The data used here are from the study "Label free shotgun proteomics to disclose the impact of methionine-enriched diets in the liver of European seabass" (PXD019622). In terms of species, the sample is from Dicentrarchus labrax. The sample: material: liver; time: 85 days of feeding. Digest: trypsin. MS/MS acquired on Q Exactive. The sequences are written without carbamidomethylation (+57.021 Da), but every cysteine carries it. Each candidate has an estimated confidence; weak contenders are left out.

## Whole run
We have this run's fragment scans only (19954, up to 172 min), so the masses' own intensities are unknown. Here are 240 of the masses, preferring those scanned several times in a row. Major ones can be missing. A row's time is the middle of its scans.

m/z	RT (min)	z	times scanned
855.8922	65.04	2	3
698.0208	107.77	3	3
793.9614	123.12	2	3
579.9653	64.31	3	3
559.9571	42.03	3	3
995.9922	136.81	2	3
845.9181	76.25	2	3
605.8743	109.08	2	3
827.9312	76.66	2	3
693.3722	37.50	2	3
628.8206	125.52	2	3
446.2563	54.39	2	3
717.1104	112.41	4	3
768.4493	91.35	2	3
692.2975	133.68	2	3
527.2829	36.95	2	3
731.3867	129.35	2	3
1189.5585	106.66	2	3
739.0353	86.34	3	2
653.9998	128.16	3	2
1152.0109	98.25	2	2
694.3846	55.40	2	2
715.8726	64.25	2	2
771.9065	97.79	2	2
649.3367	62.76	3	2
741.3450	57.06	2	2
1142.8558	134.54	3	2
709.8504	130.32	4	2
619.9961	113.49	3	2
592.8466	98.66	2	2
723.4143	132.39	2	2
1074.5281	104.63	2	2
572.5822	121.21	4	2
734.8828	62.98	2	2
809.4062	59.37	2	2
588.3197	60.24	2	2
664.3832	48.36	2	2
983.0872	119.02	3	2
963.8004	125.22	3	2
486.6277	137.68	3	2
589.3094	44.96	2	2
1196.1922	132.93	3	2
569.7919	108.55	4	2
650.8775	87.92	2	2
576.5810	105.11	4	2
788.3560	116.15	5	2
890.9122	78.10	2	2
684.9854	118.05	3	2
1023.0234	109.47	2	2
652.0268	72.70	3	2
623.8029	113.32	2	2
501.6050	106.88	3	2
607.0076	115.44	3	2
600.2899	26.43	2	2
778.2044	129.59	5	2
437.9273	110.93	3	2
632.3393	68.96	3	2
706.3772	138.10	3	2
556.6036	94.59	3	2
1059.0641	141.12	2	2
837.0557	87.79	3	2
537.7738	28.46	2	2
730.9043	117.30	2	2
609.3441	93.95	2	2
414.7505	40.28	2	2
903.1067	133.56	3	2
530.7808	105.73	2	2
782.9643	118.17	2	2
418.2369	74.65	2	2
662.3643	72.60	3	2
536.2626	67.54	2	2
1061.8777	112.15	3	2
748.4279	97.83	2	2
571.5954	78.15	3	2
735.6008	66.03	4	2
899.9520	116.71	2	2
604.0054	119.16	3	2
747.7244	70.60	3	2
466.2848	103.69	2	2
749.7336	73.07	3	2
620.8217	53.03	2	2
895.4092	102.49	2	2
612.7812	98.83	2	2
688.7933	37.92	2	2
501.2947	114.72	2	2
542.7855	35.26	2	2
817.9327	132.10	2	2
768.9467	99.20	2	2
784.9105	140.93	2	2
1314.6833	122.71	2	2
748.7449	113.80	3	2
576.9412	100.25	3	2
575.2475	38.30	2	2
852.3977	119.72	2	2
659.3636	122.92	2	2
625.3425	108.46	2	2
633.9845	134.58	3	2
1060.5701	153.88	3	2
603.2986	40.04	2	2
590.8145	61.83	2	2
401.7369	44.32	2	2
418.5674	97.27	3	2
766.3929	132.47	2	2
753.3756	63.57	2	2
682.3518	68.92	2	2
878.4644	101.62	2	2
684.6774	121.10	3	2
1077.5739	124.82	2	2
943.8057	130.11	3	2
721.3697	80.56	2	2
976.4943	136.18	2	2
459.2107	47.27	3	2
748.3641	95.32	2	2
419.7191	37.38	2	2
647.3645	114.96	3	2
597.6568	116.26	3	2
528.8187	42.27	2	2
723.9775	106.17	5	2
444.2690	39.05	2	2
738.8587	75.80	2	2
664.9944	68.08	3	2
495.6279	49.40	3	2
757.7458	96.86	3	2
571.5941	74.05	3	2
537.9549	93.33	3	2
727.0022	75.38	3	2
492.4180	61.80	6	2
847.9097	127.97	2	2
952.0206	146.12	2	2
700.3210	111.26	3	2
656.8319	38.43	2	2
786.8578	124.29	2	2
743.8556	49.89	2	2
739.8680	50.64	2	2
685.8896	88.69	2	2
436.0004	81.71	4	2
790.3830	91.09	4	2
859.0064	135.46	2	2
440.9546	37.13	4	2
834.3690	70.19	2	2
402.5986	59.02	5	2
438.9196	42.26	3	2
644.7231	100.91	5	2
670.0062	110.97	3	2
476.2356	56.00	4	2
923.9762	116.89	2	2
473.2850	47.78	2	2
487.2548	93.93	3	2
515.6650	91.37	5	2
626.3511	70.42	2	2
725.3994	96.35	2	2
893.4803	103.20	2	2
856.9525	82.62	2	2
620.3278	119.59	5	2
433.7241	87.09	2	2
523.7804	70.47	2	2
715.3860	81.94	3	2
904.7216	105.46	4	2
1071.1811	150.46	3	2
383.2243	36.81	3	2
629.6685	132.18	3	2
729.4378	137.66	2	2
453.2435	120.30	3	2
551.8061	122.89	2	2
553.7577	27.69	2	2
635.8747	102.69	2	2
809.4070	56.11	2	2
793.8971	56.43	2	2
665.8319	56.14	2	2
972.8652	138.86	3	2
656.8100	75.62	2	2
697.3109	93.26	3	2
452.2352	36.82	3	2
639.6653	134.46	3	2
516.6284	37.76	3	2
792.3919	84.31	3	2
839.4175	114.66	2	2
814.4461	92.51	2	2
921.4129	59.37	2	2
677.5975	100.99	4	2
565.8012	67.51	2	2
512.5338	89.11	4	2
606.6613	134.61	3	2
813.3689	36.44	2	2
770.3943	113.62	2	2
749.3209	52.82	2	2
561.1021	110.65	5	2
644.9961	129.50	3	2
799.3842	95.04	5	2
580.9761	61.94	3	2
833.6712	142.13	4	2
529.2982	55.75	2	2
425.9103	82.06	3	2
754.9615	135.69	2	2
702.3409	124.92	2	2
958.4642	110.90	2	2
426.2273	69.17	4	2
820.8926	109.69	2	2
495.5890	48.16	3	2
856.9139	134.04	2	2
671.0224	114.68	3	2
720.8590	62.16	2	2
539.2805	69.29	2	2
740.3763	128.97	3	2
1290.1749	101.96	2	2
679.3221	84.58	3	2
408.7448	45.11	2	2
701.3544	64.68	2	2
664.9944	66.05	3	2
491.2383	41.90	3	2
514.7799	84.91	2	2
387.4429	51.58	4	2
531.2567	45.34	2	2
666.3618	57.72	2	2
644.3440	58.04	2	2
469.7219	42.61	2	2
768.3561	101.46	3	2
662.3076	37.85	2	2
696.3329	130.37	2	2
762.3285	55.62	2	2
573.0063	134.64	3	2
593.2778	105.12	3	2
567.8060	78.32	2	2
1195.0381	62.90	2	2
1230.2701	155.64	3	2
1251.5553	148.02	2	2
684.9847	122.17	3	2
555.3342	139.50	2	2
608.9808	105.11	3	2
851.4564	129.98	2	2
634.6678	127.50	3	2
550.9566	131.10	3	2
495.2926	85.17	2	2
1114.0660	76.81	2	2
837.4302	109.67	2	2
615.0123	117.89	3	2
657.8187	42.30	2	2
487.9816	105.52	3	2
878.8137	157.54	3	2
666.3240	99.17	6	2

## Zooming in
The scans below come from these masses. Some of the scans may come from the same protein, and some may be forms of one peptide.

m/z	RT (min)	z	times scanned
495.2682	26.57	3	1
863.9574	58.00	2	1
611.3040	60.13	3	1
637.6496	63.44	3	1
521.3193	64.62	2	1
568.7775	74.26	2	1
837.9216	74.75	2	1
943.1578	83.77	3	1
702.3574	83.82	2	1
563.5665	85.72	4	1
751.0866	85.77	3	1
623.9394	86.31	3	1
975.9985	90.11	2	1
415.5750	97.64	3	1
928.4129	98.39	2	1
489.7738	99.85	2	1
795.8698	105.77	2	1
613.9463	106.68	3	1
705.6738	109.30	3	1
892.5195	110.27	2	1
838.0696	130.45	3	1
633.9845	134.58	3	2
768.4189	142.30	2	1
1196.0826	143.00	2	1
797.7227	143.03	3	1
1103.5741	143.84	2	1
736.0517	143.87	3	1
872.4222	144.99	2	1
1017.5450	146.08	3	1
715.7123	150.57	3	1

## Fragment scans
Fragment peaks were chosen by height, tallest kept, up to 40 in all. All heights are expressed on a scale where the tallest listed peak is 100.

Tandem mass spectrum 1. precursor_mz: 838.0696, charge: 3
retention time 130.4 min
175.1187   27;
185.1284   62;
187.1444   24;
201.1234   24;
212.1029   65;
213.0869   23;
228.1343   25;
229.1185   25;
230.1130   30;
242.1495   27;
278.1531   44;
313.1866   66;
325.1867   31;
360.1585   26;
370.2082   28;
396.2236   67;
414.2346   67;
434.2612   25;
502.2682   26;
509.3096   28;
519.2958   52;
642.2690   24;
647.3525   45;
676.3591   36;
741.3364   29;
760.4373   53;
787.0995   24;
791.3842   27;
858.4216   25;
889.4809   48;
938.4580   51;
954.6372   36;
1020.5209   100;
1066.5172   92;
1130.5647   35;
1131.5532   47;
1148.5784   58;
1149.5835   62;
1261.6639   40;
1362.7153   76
Ranking: {"SDGTEVAVVLMDTQGAFDNQSTVK": "90%"}
Protein: Atlastin 3 (atl3, A0A8C4HSX9)
Ion assignments:
y4	434.2612
b7-H2O	642.2690
y6	676.3591
b8-H2O	741.3364
y7	791.3842
b9	858.4216
y8	938.4580
y10	1066.5172
Apparently also in the isolation window: AIQTLQMELQQIMK, charge 2, m/z 837.95; its peaks: b2 185.1284, y2 278.1531, b3 313.1866, b4 414.2346, y4 519.2958, y5 647.3525, y6 760.4373, y7 889.4809, y8 1020.5209, y9 1148.5784, y10 1261.6639, y11 1362.7153

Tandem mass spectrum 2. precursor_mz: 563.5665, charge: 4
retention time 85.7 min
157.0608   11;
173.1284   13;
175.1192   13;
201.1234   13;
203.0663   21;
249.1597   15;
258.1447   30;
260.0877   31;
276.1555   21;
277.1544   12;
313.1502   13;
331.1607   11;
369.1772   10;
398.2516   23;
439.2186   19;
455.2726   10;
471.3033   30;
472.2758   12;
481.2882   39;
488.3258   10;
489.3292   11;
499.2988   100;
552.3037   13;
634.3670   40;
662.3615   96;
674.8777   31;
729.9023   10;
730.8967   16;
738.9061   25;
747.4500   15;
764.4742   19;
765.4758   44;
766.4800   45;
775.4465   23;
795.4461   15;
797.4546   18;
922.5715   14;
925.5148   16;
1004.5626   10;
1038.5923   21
Ranking: {"RIQTYLQSTRPIIELYEK": "99%"}
Protein: UMP-CMP kinase (CMPK1, A0A8P4K2R7)
Ion assignments:
internal YL-CO	249.1597
y2-H2O	258.1447
y2	276.1555
internal YL	277.1544
b3	398.2516
y3	439.2186
a4	471.3033
b4-H2O	481.2882
b4	499.2988
y4	552.3037
a5	634.3670
b5	662.3615
y11++	674.8777
y12-H2O++	729.9023
y12++	738.9061
a6	747.4500
b6	775.4465
y13++	795.4461
y8	1004.5626

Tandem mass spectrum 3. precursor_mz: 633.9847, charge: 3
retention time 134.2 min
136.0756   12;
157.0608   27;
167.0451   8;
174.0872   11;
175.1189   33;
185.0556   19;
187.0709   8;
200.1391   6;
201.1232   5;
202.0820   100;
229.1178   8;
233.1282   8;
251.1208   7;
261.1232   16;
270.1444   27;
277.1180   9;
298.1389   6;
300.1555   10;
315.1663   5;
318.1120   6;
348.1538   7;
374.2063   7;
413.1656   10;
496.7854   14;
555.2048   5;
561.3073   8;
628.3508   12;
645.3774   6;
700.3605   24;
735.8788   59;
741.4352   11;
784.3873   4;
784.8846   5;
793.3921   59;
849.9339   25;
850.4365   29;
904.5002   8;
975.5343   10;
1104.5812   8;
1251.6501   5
Ranking: {"SNIDSMFEAYIANLRR": "90%"}
Protein: Type II keratin E3 (E3, E6ZFH2)
Ion assignments:
immonium Y	136.0756
a2	174.0872
y1	175.1189
b2-NH3	185.0556
internal ID-CO	201.1232
b2	202.0820
internal ID	229.1178
internal FE	277.1180
b3-NH3	298.1389
b3	315.1663
internal FEA	348.1538
b4-NH3	413.1656
y12++	735.8788
y13-H2O++	784.3873
y13-NH3++	784.8846
y13++	793.3921
y14++	849.9339
y14++ iso1	850.4365

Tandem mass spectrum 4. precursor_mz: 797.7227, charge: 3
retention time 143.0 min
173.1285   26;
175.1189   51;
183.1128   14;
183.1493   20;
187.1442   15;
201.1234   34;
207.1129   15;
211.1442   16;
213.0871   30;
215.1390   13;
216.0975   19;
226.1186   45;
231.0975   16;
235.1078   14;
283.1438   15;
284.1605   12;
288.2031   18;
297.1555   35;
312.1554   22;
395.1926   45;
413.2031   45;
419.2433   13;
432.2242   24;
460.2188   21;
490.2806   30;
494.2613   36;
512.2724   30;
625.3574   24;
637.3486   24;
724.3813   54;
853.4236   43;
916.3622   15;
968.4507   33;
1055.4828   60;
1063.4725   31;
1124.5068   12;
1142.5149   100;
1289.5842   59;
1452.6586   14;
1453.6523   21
Ranking: {"ETVTVLPGAAYFSSDESFAMIR": "99%"}
Protein: Succinyl-CoA:3-ketoacid-coenzyme A transferase (oxct1a, A0A8C4H571)
Ion assignments:
internal TV-CO	173.1285
y1	175.1189
internal TV-H2O	183.1128
internal LP-CO	183.1493
internal TV	201.1234
internal AY-CO	207.1129
internal LP	211.1442
b2-H2O	213.0871
internal PGA	226.1186
b2	231.0975
internal AY	235.1078
y2	288.2031
internal PGAA	297.1555
b3-H2O	312.1554
b4-H2O	413.2031
y3	419.2433
internal PGAAY	460.2188
y4	490.2806
b5-H2O	512.2724
b6-H2O	625.3574
y5	637.3486
y6	724.3813
y7	853.4236
y8	968.4507
y9	1055.4828
y10-H2O	1124.5068
y10	1142.5149
y11	1289.5842
y12	1452.6586
y12 iso1	1453.6523

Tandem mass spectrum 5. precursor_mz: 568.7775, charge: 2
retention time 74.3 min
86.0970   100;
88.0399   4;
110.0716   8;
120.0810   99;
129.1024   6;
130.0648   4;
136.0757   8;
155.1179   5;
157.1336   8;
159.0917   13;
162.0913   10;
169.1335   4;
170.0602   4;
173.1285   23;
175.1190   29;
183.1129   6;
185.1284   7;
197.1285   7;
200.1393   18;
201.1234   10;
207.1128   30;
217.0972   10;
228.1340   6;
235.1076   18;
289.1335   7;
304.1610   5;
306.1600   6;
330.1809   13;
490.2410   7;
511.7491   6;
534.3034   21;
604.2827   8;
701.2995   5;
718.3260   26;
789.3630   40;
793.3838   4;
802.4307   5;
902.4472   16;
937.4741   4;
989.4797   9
Ranking: {"FSLANNWER": "99%"}
Protein: UDP-glucuronosyltransferase (A0A8C4DCV4)
Ion assignments:
immonium L/I	86.0970
immonium F	120.0810
internal LA-CO	157.1336
immonium W	159.0917
internal SL-CO	173.1285
y1	175.1190
internal SL-H2O	183.1129
internal LA	185.1284
internal SL	201.1234
a2	207.1128
b2-H2O	217.0972
b2	235.1076
y2	304.1610
b3-H2O	330.1809
y3	490.2410
y4	604.2827
y5-NH3	701.2995
y5	718.3260
y6	789.3630
y7	902.4472
y8	989.4797

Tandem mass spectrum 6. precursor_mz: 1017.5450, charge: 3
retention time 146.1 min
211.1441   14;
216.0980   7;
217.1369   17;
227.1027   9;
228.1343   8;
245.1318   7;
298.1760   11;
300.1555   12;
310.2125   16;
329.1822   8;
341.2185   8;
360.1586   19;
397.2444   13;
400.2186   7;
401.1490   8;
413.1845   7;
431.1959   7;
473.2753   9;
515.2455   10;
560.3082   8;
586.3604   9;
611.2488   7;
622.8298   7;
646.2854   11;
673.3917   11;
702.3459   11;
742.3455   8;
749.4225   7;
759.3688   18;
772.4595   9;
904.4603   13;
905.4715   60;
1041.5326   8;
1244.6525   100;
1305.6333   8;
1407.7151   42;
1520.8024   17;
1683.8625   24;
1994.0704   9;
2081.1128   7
Ranking: {"IMDATNILVSPLVYLYPEIPKEEAFGK": "90%"}
Protein: Signal transducer and activator of transcription (stat3, A0A8C4HUC6)
Ion assignments:
internal PL	211.1441
internal TN	216.0980
a2	217.1369
internal PE	227.1027
internal NI	228.1343
b2	245.1318
internal SPL	298.1760
internal PLV	310.2125
internal TNI	329.1822
internal NIL	341.2185
b3	360.1586
internal LVSP	397.2444
internal ATNI	400.2186
b4-H2O	413.1845
b4	431.1959
internal PLVY	473.2753
internal PLVYL	586.3604
y11++	622.8298
b6	646.2854
internal PKEEAF	702.3459
b7-NH3	742.3455
internal PLVYLY	749.4225
b7	759.3688
y8	905.4715
b10-NH3	1041.5326
y11	1244.6525
y12	1407.7151
y13	1520.8024
y14	1683.8625

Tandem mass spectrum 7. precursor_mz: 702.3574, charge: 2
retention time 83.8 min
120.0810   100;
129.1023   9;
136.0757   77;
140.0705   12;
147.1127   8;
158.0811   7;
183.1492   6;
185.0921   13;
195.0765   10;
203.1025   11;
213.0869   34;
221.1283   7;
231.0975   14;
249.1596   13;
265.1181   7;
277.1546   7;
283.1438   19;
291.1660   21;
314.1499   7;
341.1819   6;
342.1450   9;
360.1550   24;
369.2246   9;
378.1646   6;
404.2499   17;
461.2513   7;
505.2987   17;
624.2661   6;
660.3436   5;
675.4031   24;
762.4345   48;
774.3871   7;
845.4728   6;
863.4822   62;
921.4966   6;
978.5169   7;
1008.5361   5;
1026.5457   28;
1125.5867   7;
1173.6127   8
Ranking: {"ETFYTSGLTLGSK": "99%"}
Protein: Profilin (LOC127364445, A0A8P4GBD8)
Ion assignments:
immonium F	120.0810
y1-H2O	129.1023
immonium Y	136.0757
y1	147.1127
a2	203.1025
b2-H2O	213.0869
b2	231.0975
internal YT	265.1181
y3	291.1660
b3-H2O	360.1550
b3	378.1646
y4	404.2499
y5	505.2987
b5-H2O	624.2661
y7	675.4031
y8	762.4345
y9-H2O	845.4728
y9	863.4822
y10-H2O	1008.5361
y10	1026.5457
y11	1173.6127

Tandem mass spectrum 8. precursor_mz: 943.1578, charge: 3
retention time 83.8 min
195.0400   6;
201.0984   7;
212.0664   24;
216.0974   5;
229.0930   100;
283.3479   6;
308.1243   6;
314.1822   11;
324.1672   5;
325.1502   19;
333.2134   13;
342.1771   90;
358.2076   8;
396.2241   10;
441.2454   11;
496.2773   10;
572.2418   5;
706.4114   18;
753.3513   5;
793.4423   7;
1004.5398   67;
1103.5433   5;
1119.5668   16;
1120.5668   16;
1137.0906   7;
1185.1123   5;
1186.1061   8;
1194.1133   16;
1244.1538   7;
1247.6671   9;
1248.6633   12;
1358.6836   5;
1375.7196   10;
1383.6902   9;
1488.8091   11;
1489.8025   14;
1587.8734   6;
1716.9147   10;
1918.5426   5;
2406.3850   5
Ranking: {"NNLVNNTNQVEVLQKDPNSPLYSVK": "99%"}
Protein: RNA helicase (DDX19B, E6ZFF1)
Ion assignments:
a2	201.0984
b2-NH3	212.0664
internal NT	216.0974
b2	229.0930
a3	314.1822
b3-H2O	324.1672
b3-NH3	325.1502
y3	333.2134
b3	342.1771
b4	441.2454
y4	496.2773
y6	706.4114
b7-NH3	753.3513
y7	793.4423
y9	1004.5398
y10	1119.5668
y10 iso1	1120.5668
y20++	1137.0906
y21-H2O++	1185.1123
y21++	1194.1133
y11	1247.6671
y11 iso1	1248.6633
y12-NH3	1358.6836
y12	1375.7196
y13	1488.8091
y13 iso1	1489.8025
y14	1587.8734
y15	1716.9147

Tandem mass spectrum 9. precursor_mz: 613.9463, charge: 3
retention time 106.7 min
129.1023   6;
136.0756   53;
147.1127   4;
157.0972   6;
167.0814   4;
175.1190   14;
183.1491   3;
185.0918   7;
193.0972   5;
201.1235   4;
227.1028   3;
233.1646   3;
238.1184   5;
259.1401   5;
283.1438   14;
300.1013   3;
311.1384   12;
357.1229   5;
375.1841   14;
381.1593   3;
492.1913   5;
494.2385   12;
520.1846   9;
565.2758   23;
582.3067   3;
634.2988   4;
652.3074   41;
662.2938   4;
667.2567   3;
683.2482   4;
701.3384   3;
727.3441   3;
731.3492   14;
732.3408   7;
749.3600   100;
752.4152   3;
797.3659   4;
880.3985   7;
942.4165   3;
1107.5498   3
Ranking: {"YFIQGMGYMPSASMTR": "95%"}
Protein: N-myc downstream regulated 1a (ndrg1a, A0A8C4I191)
Ion assignments:
immonium Y	136.0756
internal PS-CO	157.0972
internal PS-H2O	167.0814
y1	175.1190
internal PS	185.0918
y2-NH3	259.1401
y5++	283.1438
b2	311.1384
y7++	375.1841
y4	494.2385
y5	565.2758
y6-H2O	634.2988
y6	652.3074
y7-H2O	731.3492
y7-NH3	732.3408
y7	749.3600
b7	797.3659
y8	880.3985
b8-H2O	942.4165

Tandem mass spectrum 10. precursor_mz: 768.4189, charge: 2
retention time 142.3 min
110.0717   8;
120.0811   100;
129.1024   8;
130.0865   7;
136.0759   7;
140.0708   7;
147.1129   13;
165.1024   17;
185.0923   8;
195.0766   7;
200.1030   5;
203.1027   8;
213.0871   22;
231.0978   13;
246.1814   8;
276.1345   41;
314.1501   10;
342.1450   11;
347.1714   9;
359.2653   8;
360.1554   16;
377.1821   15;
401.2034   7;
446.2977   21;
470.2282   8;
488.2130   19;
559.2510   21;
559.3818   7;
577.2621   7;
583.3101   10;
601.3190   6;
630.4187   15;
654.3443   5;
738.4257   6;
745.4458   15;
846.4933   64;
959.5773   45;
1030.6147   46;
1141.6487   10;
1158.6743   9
Ranking: {"ETFQAITDALSLVK": "99%"}
Protein: EGF-like domain-containing protein (LOC127374539, A0A8C4H5Z3)
Ion assignments:
immonium F	120.0811
y1-H2O	129.1024
y1-NH3	130.0865
y1	147.1129
internal QA	200.1030
a2	203.1027
b2-H2O	213.0871
b2	231.0978
y2	246.1814
internal FQ	276.1345
internal FQA	347.1714
y3	359.2653
b3-H2O	360.1554
internal TFQ	377.1821
internal AITD	401.2034
y4	446.2977
b4-H2O	488.2130
b5-H2O	559.2510
y5	559.3818
b5	577.2621
y6	630.4187
y7	745.4458
y8	846.4933
y9	959.5773
y10	1030.6147
y11-NH3	1141.6487
y11	1158.6743

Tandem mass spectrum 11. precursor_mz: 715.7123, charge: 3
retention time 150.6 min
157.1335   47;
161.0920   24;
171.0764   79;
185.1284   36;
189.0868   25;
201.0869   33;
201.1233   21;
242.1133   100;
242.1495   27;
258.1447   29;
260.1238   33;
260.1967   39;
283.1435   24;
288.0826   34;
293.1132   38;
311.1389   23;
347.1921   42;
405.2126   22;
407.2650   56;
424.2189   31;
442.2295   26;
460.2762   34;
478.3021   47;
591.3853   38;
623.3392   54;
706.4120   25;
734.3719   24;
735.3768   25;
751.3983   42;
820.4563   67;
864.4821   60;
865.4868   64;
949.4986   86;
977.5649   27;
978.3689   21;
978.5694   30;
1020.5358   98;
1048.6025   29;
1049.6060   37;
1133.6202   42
Ranking: {"STAISLFYELAENDLAFIK": "99%"}
Protein: Elongation factor 2 (LOC127349691, A0A8C4GKB0)
Ion assignments:
internal AI-CO	157.1335
a2	161.0920
b2-H2O	171.0764
internal AI	185.1284
b2	189.0868
internal AE	201.0869
internal IS	201.1233
b3-H2O	242.1133
b3	260.1238
y2	260.1967
internal FY-CO	283.1435
internal YE	293.1132
internal FY	311.1389
y3	407.2650
b5-H2O	442.2295
y4	478.3021
y5	591.3853
y6	706.4120
y7	820.4563
y8	949.4986
y9	1020.5358
y10	1133.6202

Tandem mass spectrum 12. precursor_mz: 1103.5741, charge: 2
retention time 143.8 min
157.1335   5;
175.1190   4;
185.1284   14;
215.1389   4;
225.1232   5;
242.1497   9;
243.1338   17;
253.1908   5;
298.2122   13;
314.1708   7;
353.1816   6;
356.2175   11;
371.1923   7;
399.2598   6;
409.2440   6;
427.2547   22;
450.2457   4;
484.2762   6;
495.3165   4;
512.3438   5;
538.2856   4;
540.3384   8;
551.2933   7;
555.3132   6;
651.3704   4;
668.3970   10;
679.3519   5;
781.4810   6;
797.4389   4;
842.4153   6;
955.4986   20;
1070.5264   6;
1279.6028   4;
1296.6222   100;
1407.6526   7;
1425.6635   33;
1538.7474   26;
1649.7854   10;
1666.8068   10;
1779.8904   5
Ranking: {"ALLELQLEPEDLYQTFQR": "99%"}
Protein: Elongation factor 2 (LOC127349691, A0A8C4GKB0)
Ion assignments:
a2	157.1335
y1	175.1190
b2	185.1284
internal LE-CO	215.1389
internal LE-H2O	225.1232
internal LQ	242.1497
internal LE	243.1338
b3	298.2122
internal ELQ-H2O	353.1816
internal LLE	356.2175
internal ELQ	371.1923
a4	399.2598
b4-H2O	409.2440
b4	427.2547
y3	450.2457
internal LELQ	484.2762
a5	512.3438
b5	540.3384
y4	551.2933
b6-NH3	651.3704
b6	668.3970
y5	679.3519
b7	781.4810
y6	842.4153
y7	955.4986
y8	1070.5264
y10-NH3	1279.6028
y10	1296.6222
y11-H2O	1407.6526
y11	1425.6635
y12	1538.7474
y13-NH3	1649.7854
y13	1666.8068
y14	1779.8904

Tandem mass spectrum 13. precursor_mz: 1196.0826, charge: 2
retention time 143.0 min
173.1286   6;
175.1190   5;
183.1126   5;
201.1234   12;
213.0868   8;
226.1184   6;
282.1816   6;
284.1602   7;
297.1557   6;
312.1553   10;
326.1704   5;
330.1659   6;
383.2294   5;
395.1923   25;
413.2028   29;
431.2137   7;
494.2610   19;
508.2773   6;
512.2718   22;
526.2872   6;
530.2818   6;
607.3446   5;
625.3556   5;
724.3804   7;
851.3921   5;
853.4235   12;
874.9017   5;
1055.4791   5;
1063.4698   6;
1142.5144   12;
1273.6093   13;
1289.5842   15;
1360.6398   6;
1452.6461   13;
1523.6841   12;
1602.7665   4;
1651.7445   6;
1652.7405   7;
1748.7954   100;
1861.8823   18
The same neutral mass as scan 4, in a different charge state and at about the same time. Recurring here: that scan's y1, y6, y7, y9, y10, y11 and y12.
Ranking: {"ETVTVLPGAAYFSSDESFAMIR": "99%"}
Protein: Succinyl-CoA:3-ketoacid-coenzyme A transferase (oxct1a, A0A8C4H571)
Ion assignments:
internal TV-CO	173.1286
y1	175.1190
internal TV-H2O	183.1126
internal TV	201.1234
b2-H2O	213.0868
internal PGA	226.1184
internal PGAA	297.1557
b3-H2O	312.1553
b3	330.1659
b4-H2O	413.2028
b4	431.2137
b5-H2O	512.2718
b5	530.2818
b6-H2O	625.3556
y6	724.3804
y7	853.4235
y16++	874.9017
y9	1055.4791
y10	1142.5144
y11	1289.5842
y12	1452.6461
y13	1523.6841
y15	1651.7445
y15 iso1	1652.7405
y16	1748.7954
y17	1861.8823

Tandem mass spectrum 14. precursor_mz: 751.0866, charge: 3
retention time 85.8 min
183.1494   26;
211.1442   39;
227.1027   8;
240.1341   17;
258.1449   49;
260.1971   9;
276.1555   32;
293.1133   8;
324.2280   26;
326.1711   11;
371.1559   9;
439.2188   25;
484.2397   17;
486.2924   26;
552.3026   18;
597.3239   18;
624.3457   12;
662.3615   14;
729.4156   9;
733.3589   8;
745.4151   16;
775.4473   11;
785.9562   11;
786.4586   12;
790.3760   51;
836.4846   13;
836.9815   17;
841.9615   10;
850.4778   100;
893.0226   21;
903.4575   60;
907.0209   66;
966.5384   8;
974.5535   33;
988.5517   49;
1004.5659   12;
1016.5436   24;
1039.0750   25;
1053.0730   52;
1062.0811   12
The same neutral mass as scan 2, in a different charge state and at about the same time. The peaks in common include scan 2's b5, b6, y2, y3, y4 and y8.
Ranking: {"RIQTYLQSTRPIIELYEK": "99%"}
Protein: UMP-CMP kinase (CMPK1, A0A8P4K2R7)
Ion assignments:
internal PI-CO	183.1494
internal PI	211.1442
y2-H2O	258.1449
y2	276.1555
internal YE	293.1133
internal PII	324.2280
y3	439.2188
y4	552.3026
b10++	624.3457
b5	662.3615
b12++	729.4156
precursor-NH3+++	745.4151
b6	775.4473
b13++	785.9562
b13++ iso1	786.4586
b14-NH3++	841.9615
b14++	850.4778
b15++	907.0209
b16++	988.5517
y8	1004.5659
y17-H2O++	1039.0750
b17++	1053.0730

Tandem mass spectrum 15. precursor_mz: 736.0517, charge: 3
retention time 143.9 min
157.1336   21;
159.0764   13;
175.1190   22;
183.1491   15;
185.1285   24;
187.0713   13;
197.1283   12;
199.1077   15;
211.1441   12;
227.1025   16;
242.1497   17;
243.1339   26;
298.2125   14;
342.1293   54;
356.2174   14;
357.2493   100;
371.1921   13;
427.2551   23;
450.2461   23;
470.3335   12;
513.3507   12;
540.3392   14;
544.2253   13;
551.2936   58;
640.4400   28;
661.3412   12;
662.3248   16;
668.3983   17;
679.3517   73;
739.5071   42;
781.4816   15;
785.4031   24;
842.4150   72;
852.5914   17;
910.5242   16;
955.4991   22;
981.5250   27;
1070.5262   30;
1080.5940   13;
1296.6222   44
Same neutral mass as scan 12, at another charge and at about the same time. Recurring here: that scan's y1, y3, y4, y5, y6, y7, y8 and y10.
Ranking: {"ALLELQLEPEDLYQTFQR": "99%"}
Protein: Elongation factor 2 (LOC127349691, A0A8C4GKB0)
Ion assignments:
a2	157.1336
y1	175.1190
b2	185.1285
internal EP-CO	199.1077
internal EP	227.1025
internal LQ	242.1497
internal LE	243.1339
b3	298.2125
internal PED	342.1293
internal LLE	356.2174
internal ELQ	371.1921
b4	427.2551
y3	450.2461
b5	540.3392
y4	551.2936
y5-H2O	661.3412
y5-NH3	662.3248
b6	668.3983
y5	679.3517
b7	781.4816
y6	842.4150
b8	910.5242
y7	955.4991
y8	1070.5262
y10	1296.6222

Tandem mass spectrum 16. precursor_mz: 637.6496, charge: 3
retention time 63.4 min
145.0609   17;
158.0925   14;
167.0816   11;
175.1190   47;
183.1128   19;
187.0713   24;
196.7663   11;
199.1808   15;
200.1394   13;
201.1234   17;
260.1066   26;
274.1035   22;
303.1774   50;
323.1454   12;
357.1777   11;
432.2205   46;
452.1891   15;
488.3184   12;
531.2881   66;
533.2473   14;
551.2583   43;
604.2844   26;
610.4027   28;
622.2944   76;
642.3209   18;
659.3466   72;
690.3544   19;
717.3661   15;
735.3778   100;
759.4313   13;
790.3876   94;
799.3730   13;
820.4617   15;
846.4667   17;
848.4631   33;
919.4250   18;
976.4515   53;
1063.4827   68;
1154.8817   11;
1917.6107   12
Ranking: {"EGHQVALLSGEMQVEQR": "99%"}
Protein: RNA helicase (DDX19B, E6ZFF1)
Ion assignments:
internal SG	145.0609
y1-NH3	158.0925
y1	175.1190
internal LS-H2O	183.1128
b2	187.0713
internal LS	201.1234
internal MQ	260.1066
internal SGE	274.1035
y2	303.1774
internal GHQ	323.1454
internal QVE	357.1777
y3	432.2205
b4	452.1891
y4	531.2881
b5-H2O	533.2473
b5	551.2583
b6-H2O	604.2844
b6	622.2944
y5-NH3	642.3209
y5	659.3466
b7-H2O	717.3661
b7	735.3778
y6	790.3876
a8	820.4617
b8	848.4631
y7	919.4250
y8	976.4515
y9	1063.4827

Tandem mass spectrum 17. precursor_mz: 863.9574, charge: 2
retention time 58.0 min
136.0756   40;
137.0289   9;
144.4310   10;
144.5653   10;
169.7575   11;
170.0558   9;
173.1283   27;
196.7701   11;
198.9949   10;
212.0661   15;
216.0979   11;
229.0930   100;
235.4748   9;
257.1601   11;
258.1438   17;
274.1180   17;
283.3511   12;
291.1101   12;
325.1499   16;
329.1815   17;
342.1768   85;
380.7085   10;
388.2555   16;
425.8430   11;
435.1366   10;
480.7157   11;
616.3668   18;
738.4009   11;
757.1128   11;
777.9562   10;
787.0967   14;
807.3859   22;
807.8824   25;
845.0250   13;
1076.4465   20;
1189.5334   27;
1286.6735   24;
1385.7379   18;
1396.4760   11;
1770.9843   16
Relative to scan 8, the neutral mass is about 1100.55 Da lighter. Shared peaks include that scan's b2 and b3. Shifted by that mass: scan 8's y13 to 388.2555 (y3 here), y15 to 616.3668 (y5 here).
Ranking: {"NNLVNNTNQVEVLQK": "90%"}
Protein: RNA helicase (DDX19B, E6ZFF1)
Ion assignments:
b2-NH3	212.0661
internal NT	216.0979
b2	229.0930
y2-H2O	257.1601
y2-NH3	258.1438
b3-NH3	325.1499
b3	342.1768
y3	388.2555
y5	616.3668
y11	1286.6735
y12	1385.7379

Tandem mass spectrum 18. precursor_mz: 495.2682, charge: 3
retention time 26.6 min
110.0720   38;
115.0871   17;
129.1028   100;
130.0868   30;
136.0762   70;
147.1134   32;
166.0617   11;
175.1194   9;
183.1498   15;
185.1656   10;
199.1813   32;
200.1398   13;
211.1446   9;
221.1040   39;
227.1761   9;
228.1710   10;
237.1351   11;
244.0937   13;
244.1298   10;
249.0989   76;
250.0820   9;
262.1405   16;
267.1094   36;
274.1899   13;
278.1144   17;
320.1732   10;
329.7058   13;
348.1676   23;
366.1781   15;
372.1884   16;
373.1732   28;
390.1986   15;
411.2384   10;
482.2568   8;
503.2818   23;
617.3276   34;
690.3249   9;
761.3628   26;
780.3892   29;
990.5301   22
Ranking: {"EHVKPLYNIQDK": "99%"}
Protein: Bleomycin hydrolase (A0A8C4E6G3)
Ion assignments:
immonium H	110.0720
y1-H2O	129.1028
y1-NH3	130.0868
immonium Y	136.0762
y1	147.1134
internal PL-CO	183.1498
internal PL	211.1446
internal VK	228.1710
internal HV	237.1351
internal QD	244.0937
y2-H2O	244.1298
b2-H2O	249.0989
y2	262.1405
b2	267.1094
internal YN	278.1144
b3-H2O	348.1676
b3	366.1781
y3-H2O	372.1884
y3-NH3	373.1732
y3	390.1986
b8-H2O++	482.2568
y4	503.2818
y5	617.3276
y6	780.3892
y8	990.5301

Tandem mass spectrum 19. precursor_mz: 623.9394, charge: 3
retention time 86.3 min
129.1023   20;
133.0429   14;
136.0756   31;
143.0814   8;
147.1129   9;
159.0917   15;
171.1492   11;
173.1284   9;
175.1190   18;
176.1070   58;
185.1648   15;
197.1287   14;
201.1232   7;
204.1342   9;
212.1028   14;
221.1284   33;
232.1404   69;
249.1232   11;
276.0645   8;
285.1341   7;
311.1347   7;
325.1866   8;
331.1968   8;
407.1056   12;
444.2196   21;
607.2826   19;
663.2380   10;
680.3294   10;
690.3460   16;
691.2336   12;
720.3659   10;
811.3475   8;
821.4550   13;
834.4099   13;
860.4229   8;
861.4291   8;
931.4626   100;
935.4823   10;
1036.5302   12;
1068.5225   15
Ranking: {"FTCDMFHPNIYPDGR": "99%"}
Protein: Ubiquitin-conjugating enzyme E2 G2 (ube2g2, A0A8C4GGG5)
Ion assignments:
immonium C(cam)	133.0429
immonium Y	136.0756
y1	175.1190
internal PN	212.1028
a2	221.1284
y2	232.1404
b2	249.1232
internal CD	276.0645
internal FH	285.1341
internal PNI	325.1866
internal CDM	407.1056
y4	444.2196
y5	607.2826
y6	720.3659
y13++	811.3475
y7	834.4099
y8	931.4626
y9	1068.5225

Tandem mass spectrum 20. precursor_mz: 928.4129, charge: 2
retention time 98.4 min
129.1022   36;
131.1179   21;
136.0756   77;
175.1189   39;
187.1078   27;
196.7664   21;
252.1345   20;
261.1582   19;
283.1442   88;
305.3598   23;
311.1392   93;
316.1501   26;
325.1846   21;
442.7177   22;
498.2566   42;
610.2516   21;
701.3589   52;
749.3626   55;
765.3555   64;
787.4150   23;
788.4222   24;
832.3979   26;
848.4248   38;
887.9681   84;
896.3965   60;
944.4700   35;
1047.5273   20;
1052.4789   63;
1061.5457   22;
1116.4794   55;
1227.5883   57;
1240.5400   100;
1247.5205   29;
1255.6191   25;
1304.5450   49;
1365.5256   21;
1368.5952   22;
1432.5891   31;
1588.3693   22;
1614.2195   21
Compared with scan 9, this peptide measures about 15.99 Da heavier. The peaks in common include scan 9's b2 and y1. Moved by the same mass: that scan's y7 to 765.3555, y8 to 896.3965.
Ranking: {"YFIQGMGYMPSASM[Oxidation]TR": "50%", "YFIQGMGYM[Oxidation]PSASMTR": "45%"}
Protein: N-myc downstream regulated 1a (ndrg1a, A0A8C4I191)
Ion assignments (best match):
immonium Y	136.0756
y1	175.1189
a2	283.1442
b2	311.1392
y7-CH4SO	701.3589
y7	765.3555
y8-CH4SO	832.3979
y8	896.3965
y10-CH4SO	1052.4789
y10	1116.4794
y12-CH4SO	1240.5400
y11	1247.5205
y12	1304.5450
y13-CH4SO	1368.5952
y13	1432.5891

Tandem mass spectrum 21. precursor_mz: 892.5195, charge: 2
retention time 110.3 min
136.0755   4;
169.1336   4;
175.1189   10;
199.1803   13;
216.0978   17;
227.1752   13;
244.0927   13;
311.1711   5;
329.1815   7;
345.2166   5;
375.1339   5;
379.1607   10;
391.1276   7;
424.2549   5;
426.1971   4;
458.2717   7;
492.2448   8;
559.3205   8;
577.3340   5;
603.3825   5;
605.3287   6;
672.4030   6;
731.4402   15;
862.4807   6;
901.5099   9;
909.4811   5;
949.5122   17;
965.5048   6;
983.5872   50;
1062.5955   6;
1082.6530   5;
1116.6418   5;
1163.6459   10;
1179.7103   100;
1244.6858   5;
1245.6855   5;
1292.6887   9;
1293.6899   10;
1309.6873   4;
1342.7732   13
Ranking: {"ILSQYPVPTIITPSVR": "99%"}
Protein: EGF-like domain-containing protein (LOC127374539, A0A8C4H5Z3)
Ion assignments:
immonium Y	136.0755
y1	175.1189
a2	199.1803
internal SQ	216.0978
b2	227.1752
internal LSQ-H2O	311.1711
internal LSQ	329.1815
internal SQY	379.1607
b4-H2O	424.2549
y4	458.2717
internal LSQY	492.2448
y5	559.3205
a5	577.3340
b5	605.3287
y6	672.4030
y9	983.5872
y10	1082.6530
y11	1179.7103
y12	1342.7732

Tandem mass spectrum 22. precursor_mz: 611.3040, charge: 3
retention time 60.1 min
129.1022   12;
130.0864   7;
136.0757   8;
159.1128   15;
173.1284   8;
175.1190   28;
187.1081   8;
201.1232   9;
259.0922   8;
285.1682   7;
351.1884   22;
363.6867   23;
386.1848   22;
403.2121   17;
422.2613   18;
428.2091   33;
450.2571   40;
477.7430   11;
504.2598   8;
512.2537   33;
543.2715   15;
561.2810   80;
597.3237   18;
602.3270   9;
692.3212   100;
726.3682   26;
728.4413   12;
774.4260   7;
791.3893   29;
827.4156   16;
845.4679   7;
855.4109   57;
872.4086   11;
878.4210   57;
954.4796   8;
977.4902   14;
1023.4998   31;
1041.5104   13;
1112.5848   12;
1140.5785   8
Ranking: {"RGHVFEEVSVMGTPMR": "99%"}
Protein: Elongation factor 2 (LOC127349691, A0A8C4GKB0)
Ion assignments:
internal VS-CO	159.1128
y1	175.1190
internal VS	187.1081
internal EE	259.0922
b3	351.1884
b6++	363.6867
y3-NH3	386.1848
y3	403.2121
a4	422.2613
b7++	428.2091
b4	450.2571
b8++	477.7430
y4	504.2598
b9-H2O++	512.2537
y5-H2O	543.2715
y5	561.2810
b5	597.3237
y6	692.3212
b6	726.3682
y7	791.3893
a7	827.4156
b7	855.4109
y8	878.4210
b8	954.4796
y9	977.4902
b9-H2O	1023.4998
b9	1041.5104
a10	1112.5848
b10	1140.5785

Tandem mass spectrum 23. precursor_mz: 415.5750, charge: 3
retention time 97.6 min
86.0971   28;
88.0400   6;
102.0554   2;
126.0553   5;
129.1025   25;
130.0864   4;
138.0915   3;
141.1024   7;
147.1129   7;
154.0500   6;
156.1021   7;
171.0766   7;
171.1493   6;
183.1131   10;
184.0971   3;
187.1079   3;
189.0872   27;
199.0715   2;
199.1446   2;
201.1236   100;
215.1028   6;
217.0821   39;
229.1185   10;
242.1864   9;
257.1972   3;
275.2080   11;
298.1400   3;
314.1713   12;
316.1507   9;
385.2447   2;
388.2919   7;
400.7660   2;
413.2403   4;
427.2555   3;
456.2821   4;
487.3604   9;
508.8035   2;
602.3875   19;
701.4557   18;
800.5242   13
Ranking: {"DLSEVVDVLKK": "99%"}
Protein: EGF-like domain-containing protein (LOC127374539, A0A8C4H5Z3)
Ion assignments:
immonium L/I	86.0971
a1	88.0400
immonium E	102.0554
y1-H2O	129.1025
y1-NH3	130.0864
y1	147.1129
internal VV-CO	171.1493
internal VD-CO	187.1079
internal SE-CO	189.0872
internal SE-H2O	199.0715
internal VV	199.1446
a2	201.1236
internal VD	215.1028
internal SE	217.0821
b2	229.1185
internal LK	242.1864
y2-H2O	257.1972
y2	275.2080
b3-H2O	298.1400
internal VVD	314.1713
b3	316.1507
y3	388.2919
y7++	400.7660
internal VVDV	413.2403
internal VDVL	427.2555
y8-H2O++	456.2821
y4	487.3604
y9++	508.8035
y5	602.3875
y6	701.4557
y7	800.5242

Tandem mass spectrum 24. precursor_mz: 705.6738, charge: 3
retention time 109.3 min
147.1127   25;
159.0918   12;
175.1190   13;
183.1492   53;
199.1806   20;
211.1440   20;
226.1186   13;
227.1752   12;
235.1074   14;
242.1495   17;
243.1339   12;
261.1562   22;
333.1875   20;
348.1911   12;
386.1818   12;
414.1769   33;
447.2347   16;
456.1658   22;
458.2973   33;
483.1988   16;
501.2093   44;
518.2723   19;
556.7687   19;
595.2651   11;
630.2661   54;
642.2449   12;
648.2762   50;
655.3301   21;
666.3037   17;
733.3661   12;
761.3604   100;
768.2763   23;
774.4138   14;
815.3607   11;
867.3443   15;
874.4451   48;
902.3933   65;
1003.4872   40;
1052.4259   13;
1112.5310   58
Ranking: {"[Acetyl]-AYHSFLLEPISCHAWNK": "99%"}
Protein: Actin-related protein 2/3 complex subunit (A0A8C4H733)
Ion assignments:
y1	147.1127
immonium W	159.0918
internal PI-CO	183.1492
internal LL-CO	199.1806
internal PI	211.1440
internal LL	227.1752
internal SF	235.1074
internal LE	243.1339
y2	261.1562
internal SFL	348.1911
a3	386.1818
b3	414.1769
y3	447.2347
internal SCHA	456.1658
b4-H2O	483.1988
b4	501.2093
y4	518.2723
y9++	556.7687
internal PISCH	595.2651
b5-H2O	630.2661
b5	648.2762
y5	655.3301
internal PISCHA	666.3037
a6	733.3661
b6	761.3604
y6	815.3607
b7	874.4451
y7	902.3933
b8	1003.4872
y9	1112.5310

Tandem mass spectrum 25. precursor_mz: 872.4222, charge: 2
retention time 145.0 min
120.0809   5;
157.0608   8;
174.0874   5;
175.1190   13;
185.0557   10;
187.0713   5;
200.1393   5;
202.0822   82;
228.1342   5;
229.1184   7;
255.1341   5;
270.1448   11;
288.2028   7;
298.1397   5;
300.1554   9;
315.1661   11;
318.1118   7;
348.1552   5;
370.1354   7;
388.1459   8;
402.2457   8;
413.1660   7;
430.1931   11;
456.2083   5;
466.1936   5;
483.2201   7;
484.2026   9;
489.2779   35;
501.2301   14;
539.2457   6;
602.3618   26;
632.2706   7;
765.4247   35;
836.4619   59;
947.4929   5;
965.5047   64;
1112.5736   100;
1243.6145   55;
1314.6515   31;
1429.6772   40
Relative to scan 3, this peptide measures about 156.10 Da lighter. Recurring here: that scan's b2, b3 and y1.
Ranking: {"SNIDSMFEAYIANLR": "90%"}
Protein: Type II keratin E3 (E3, E6ZFH2)
Ion assignments:
immonium F	120.0809
a2	174.0874
y1	175.1190
b2-NH3	185.0557
b2	202.0822
y2	288.2028
b3-NH3	298.1397
b3	315.1661
internal FEA	348.1552
y3	402.2457
b4-NH3	413.1660
b4	430.1931
y11	1314.6515
y12	1429.6772

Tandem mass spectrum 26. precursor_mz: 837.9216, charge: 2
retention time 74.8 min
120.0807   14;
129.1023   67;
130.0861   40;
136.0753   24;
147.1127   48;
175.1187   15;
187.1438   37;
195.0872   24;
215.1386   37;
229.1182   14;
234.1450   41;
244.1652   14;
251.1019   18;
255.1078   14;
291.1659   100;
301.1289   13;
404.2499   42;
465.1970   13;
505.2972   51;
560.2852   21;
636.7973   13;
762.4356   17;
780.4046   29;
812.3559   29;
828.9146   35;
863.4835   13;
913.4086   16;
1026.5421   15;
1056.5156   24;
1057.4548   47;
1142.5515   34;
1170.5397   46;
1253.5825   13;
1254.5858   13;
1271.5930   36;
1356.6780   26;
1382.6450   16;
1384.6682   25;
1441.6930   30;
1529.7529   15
Compared with scan 7, the neutral mass is about 271.13 Da heavier. Recurring here: that scan's y1, y3, y4, y5, y8, y9 and y10.
Ranking: {"DRETFYTSGLTLGSK": "99%"}
Protein: Profilin (LOC127364445, A0A8P4GBD8)
Ion assignments:
immonium F	120.0807
y1-H2O	129.1023
y1-NH3	130.0861
immonium Y	136.0753
y1	147.1127
internal LT-CO	187.1438
internal LT	215.1386
y2	234.1450
b2-NH3	255.1078
y3	291.1659
y4	404.2499
y5	505.2972
y8	762.4356
y14++	780.4046
b6	812.3559
precursor-H2O++	828.9146
y9	863.4835
b7	913.4086
y10	1026.5421
b9	1057.4548
a10	1142.5515
b10	1170.5397
b11-H2O	1253.5825
b11-H2O iso1	1254.5858
b11	1271.5930
a12	1356.6780
b12	1384.6682
b13	1441.6930

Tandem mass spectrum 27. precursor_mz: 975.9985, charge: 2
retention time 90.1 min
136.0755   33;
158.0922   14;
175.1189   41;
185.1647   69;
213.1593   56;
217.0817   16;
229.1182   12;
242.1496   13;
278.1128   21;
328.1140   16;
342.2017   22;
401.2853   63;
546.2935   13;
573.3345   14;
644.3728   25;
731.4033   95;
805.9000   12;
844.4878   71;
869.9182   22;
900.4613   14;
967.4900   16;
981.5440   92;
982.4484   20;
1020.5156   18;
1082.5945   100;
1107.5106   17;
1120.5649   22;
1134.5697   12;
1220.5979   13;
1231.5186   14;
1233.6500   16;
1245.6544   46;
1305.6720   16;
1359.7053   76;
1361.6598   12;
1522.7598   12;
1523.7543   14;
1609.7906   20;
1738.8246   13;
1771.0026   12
Ranking: {"IVESYNYTHLSAGDLLR": "99%"}
Protein: UMP-CMP kinase (CMPK1, A0A8P4K2R7)
Ion assignments:
immonium Y	136.0755
y1-NH3	158.0922
y1	175.1189
a2	185.1647
b2	213.1593
internal ES	217.0817
internal VE	229.1182
internal YN	278.1128
b3	342.2017
y3	401.2853
y5	573.3345
y6	644.3728
y7	731.4033
y8	844.4878
y15++	869.9182
precursor-NH3++	967.4900
y9	981.5440
y10	1082.5945
b9	1107.5106
b10	1220.5979
y11	1245.6544
y12	1359.7053
y13	1522.7598
y13 iso1	1523.7543
y14	1609.7906
y15	1738.8246

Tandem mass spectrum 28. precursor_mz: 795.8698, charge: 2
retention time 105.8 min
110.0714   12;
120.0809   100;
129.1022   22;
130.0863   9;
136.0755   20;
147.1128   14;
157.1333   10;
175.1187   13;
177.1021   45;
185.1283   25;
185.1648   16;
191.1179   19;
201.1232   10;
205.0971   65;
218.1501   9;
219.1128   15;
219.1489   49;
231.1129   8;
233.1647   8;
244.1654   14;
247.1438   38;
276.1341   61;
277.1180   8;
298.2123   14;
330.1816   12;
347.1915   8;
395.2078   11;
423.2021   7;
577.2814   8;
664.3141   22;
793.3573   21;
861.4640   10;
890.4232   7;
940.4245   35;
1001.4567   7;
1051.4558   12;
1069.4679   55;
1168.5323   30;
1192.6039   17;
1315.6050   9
Ranking: {"GFAFVEFESTEEAK": "99%"}
Protein: Nucleolin (ncl, A0A8P4GGM6)
Ion assignments:
immonium F	120.0809
y1-H2O	129.1022
y1-NH3	130.0863
y1	147.1128
a2	177.1021
internal FA-CO	191.1179
y2-NH3	201.1232
b2	205.0971
y2	218.1501
internal FA	219.1128
internal FV-CO	219.1489
internal FV	247.1438
b3	276.1341
internal EF	277.1180
y3	347.1915
a4	395.2078
b4	423.2021
y5	577.2814
y6	664.3141
y7	793.3573
y8	940.4245
y9-H2O	1051.4558
y9	1069.4679
y10	1168.5323
y11	1315.6050

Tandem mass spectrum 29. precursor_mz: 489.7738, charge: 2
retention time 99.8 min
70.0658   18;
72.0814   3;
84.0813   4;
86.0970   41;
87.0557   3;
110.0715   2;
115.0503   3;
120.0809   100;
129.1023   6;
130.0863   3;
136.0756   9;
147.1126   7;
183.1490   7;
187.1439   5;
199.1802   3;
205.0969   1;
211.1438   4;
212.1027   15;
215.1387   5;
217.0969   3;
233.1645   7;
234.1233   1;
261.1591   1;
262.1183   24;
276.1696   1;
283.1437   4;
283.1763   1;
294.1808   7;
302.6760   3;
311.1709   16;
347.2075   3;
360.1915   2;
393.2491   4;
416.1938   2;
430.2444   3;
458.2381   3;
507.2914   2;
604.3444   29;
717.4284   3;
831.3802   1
Ranking: {"GGFLPNVFK": "99%"}
Protein: Carboxymuconolactone decarboxylase-like domain-containing protein (si:ch211-175m2.5, A0A8C4F960)
Ion assignments:
immonium P	70.0658
immonium V	72.0814
immonium K-NH3	84.0813
immonium L/I	86.0970
a2	87.0557
b2	115.0503
immonium F	120.0809
y1-H2O	129.1023
y1-NH3	130.0863
y1	147.1126
internal LP-CO	183.1490
internal GF	205.0969
internal LP	211.1438
internal PN	212.1027
internal FL-CO	233.1645
a3	234.1233
internal FL	261.1591
b3	262.1183
y2-H2O	276.1696
y2	294.1808
y5++	302.6760
internal PNV	311.1709
y3	393.2491
internal PNVF	458.2381
y4	507.2914
y5	604.3444
y6	717.4284

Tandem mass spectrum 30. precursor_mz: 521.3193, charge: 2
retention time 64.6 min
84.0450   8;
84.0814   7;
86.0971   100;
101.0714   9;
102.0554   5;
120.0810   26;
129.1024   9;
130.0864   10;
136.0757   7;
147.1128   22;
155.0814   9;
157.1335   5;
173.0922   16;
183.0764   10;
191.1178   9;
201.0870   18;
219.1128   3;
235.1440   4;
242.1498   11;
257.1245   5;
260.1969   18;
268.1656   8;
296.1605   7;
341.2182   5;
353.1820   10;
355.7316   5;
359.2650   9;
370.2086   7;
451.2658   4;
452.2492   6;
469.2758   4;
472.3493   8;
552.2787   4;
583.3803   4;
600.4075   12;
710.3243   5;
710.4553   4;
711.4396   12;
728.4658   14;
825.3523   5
Ranking: {"EAIQQLVIK": "99%"}
Protein: N-myc downstream regulated 1a (ndrg1a, A0A8C4I191)
Ion assignments:
immonium E-H2O	84.0450
immonium K-NH3	84.0814
immonium L/I	86.0971
immonium Q	101.0714
a1	102.0554
y1-H2O	129.1024
y1-NH3	130.0864
y1	147.1128
a2	173.0922
b2-H2O	183.0764
b2	201.0870
internal IQ	242.1498
internal QQ	257.1245
y2	260.1969
b3-H2O	296.1605
internal QLV	341.2182
y3	359.2650
internal IQQ	370.2086
internal QQLV	469.2758
y4	472.3493
b5-H2O	552.2787
y5-NH3	583.3803
y5	600.4075
y6-NH3	711.4396
y6	728.4658

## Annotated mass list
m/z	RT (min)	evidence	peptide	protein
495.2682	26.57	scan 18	EHVKPLYNIQDK	Bleomycin hydrolase (A0A8C4E6G3)
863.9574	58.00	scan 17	NNLVNNTNQVEVLQK	DDX19B
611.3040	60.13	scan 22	RGHVFEEVSVMGTPMR	Elongation factor 2 (A0A8C4GKB0)
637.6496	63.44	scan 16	EGHQVALLSGEMQVEQR	DDX19B
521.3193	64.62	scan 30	EAIQQLVIK	ndrg1a
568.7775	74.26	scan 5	FSLANNWER	UDP-glucuronosyltransferase (A0A8C4DCV4)
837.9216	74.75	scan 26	DRETFYTSGLTLGSK	Profilin (A0A8P4GBD8)
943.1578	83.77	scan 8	NNLVNNTNQVEVLQKDPNSPLYSVK	DDX19B
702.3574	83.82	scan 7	ETFYTSGLTLGSK	Profilin (A0A8P4GBD8)
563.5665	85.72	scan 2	RIQTYLQSTRPIIELYEK	CMPK1
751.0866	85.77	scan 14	RIQTYLQSTRPIIELYEK	CMPK1
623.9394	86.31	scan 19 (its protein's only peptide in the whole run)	FTCDMFHPNIYPDGR	ube2g2 (rests on one peptide)
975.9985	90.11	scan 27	IVESYNYTHLSAGDLLR	CMPK1
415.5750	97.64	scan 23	DLSEVVDVLKK	EGF-like domain-containing protein (A0A8C4H5Z3)
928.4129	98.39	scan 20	YFIQGMGYMPSASM[Oxidation]TR (site uncertain)	ndrg1a
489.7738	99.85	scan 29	GGFLPNVFK	si:ch211-175m2.5
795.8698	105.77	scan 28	GFAFVEFESTEEAK	ncl
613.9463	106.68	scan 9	YFIQGMGYMPSASMTR	ndrg1a
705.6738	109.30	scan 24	[Acetyl]-AYHSFLLEPISCHAWNK	Actin-related protein 2/3 complex subunit (A0A8C4H733)
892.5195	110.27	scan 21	ILSQYPVPTIITPSVR	EGF-like domain-containing protein (A0A8C4H5Z3)
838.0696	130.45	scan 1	SDGTEVAVVLMDTQGAFDNQSTVK	atl3
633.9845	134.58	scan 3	SNIDSMFEAYIANLRR	Type II keratin E3 (E6ZFH2)
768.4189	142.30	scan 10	ETFQAITDALSLVK	EGF-like domain-containing protein (A0A8C4H5Z3)
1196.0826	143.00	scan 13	ETVTVLPGAAYFSSDESFAMIR	oxct1a
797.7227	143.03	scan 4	ETVTVLPGAAYFSSDESFAMIR	oxct1a
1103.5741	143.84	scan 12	ALLELQLEPEDLYQTFQR	Elongation factor 2 (A0A8C4GKB0)
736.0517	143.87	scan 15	ALLELQLEPEDLYQTFQR	Elongation factor 2 (A0A8C4GKB0)
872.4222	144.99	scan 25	SNIDSMFEAYIANLR	Type II keratin E3 (E6ZFH2)
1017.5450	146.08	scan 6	IMDATNILVSPLVYLYPEIPKEEAFGK	stat3
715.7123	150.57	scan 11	STAISLFYELAENDLAFIK	Elongation factor 2 (A0A8C4GKB0)

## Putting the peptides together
- Scans 2, 14 and 27: 2 peptides of UMP-CMP kinase (CMPK1, A0A8P4K2R7). These scans cover residues 46-62 and 174-191 of its 219 residues.
- Scans 3 and 25: 2 peptides of Type II keratin E3 (E3, E6ZFH2). These scans cover residues 141-156 of its 480 residues.
- Scans 7 and 26: 2 peptides of Profilin (LOC127364445, A0A8P4GBD8). These scans cover residues 54-68 of its 139 residues.
- Scans 8, 16 and 17: 3 peptides of RNA helicase (DDX19B, E6ZFF1). These scans cover residues 77-101 and 365-381 of its 488 residues.
- Scans 9, 20 and 30: 2 peptides of N-myc downstream regulated 1a (ndrg1a, A0A8C4I191). These scans cover residues 129-137 and 411-426 of its 504 residues.
- Scans 10, 21 and 23: 3 peptides of EGF-like domain-containing protein (LOC127374539, A0A8C4H5Z3). These scans cover residues 54-78 and 505-520 of its 540 residues.
- Scans 11, 12, 15 and 22: 3 peptides of Elongation factor 2 (LOC127349691, A0A8C4GKB0). These scans cover residues 78-96, 169-186 and 773-788 of its 864 residues.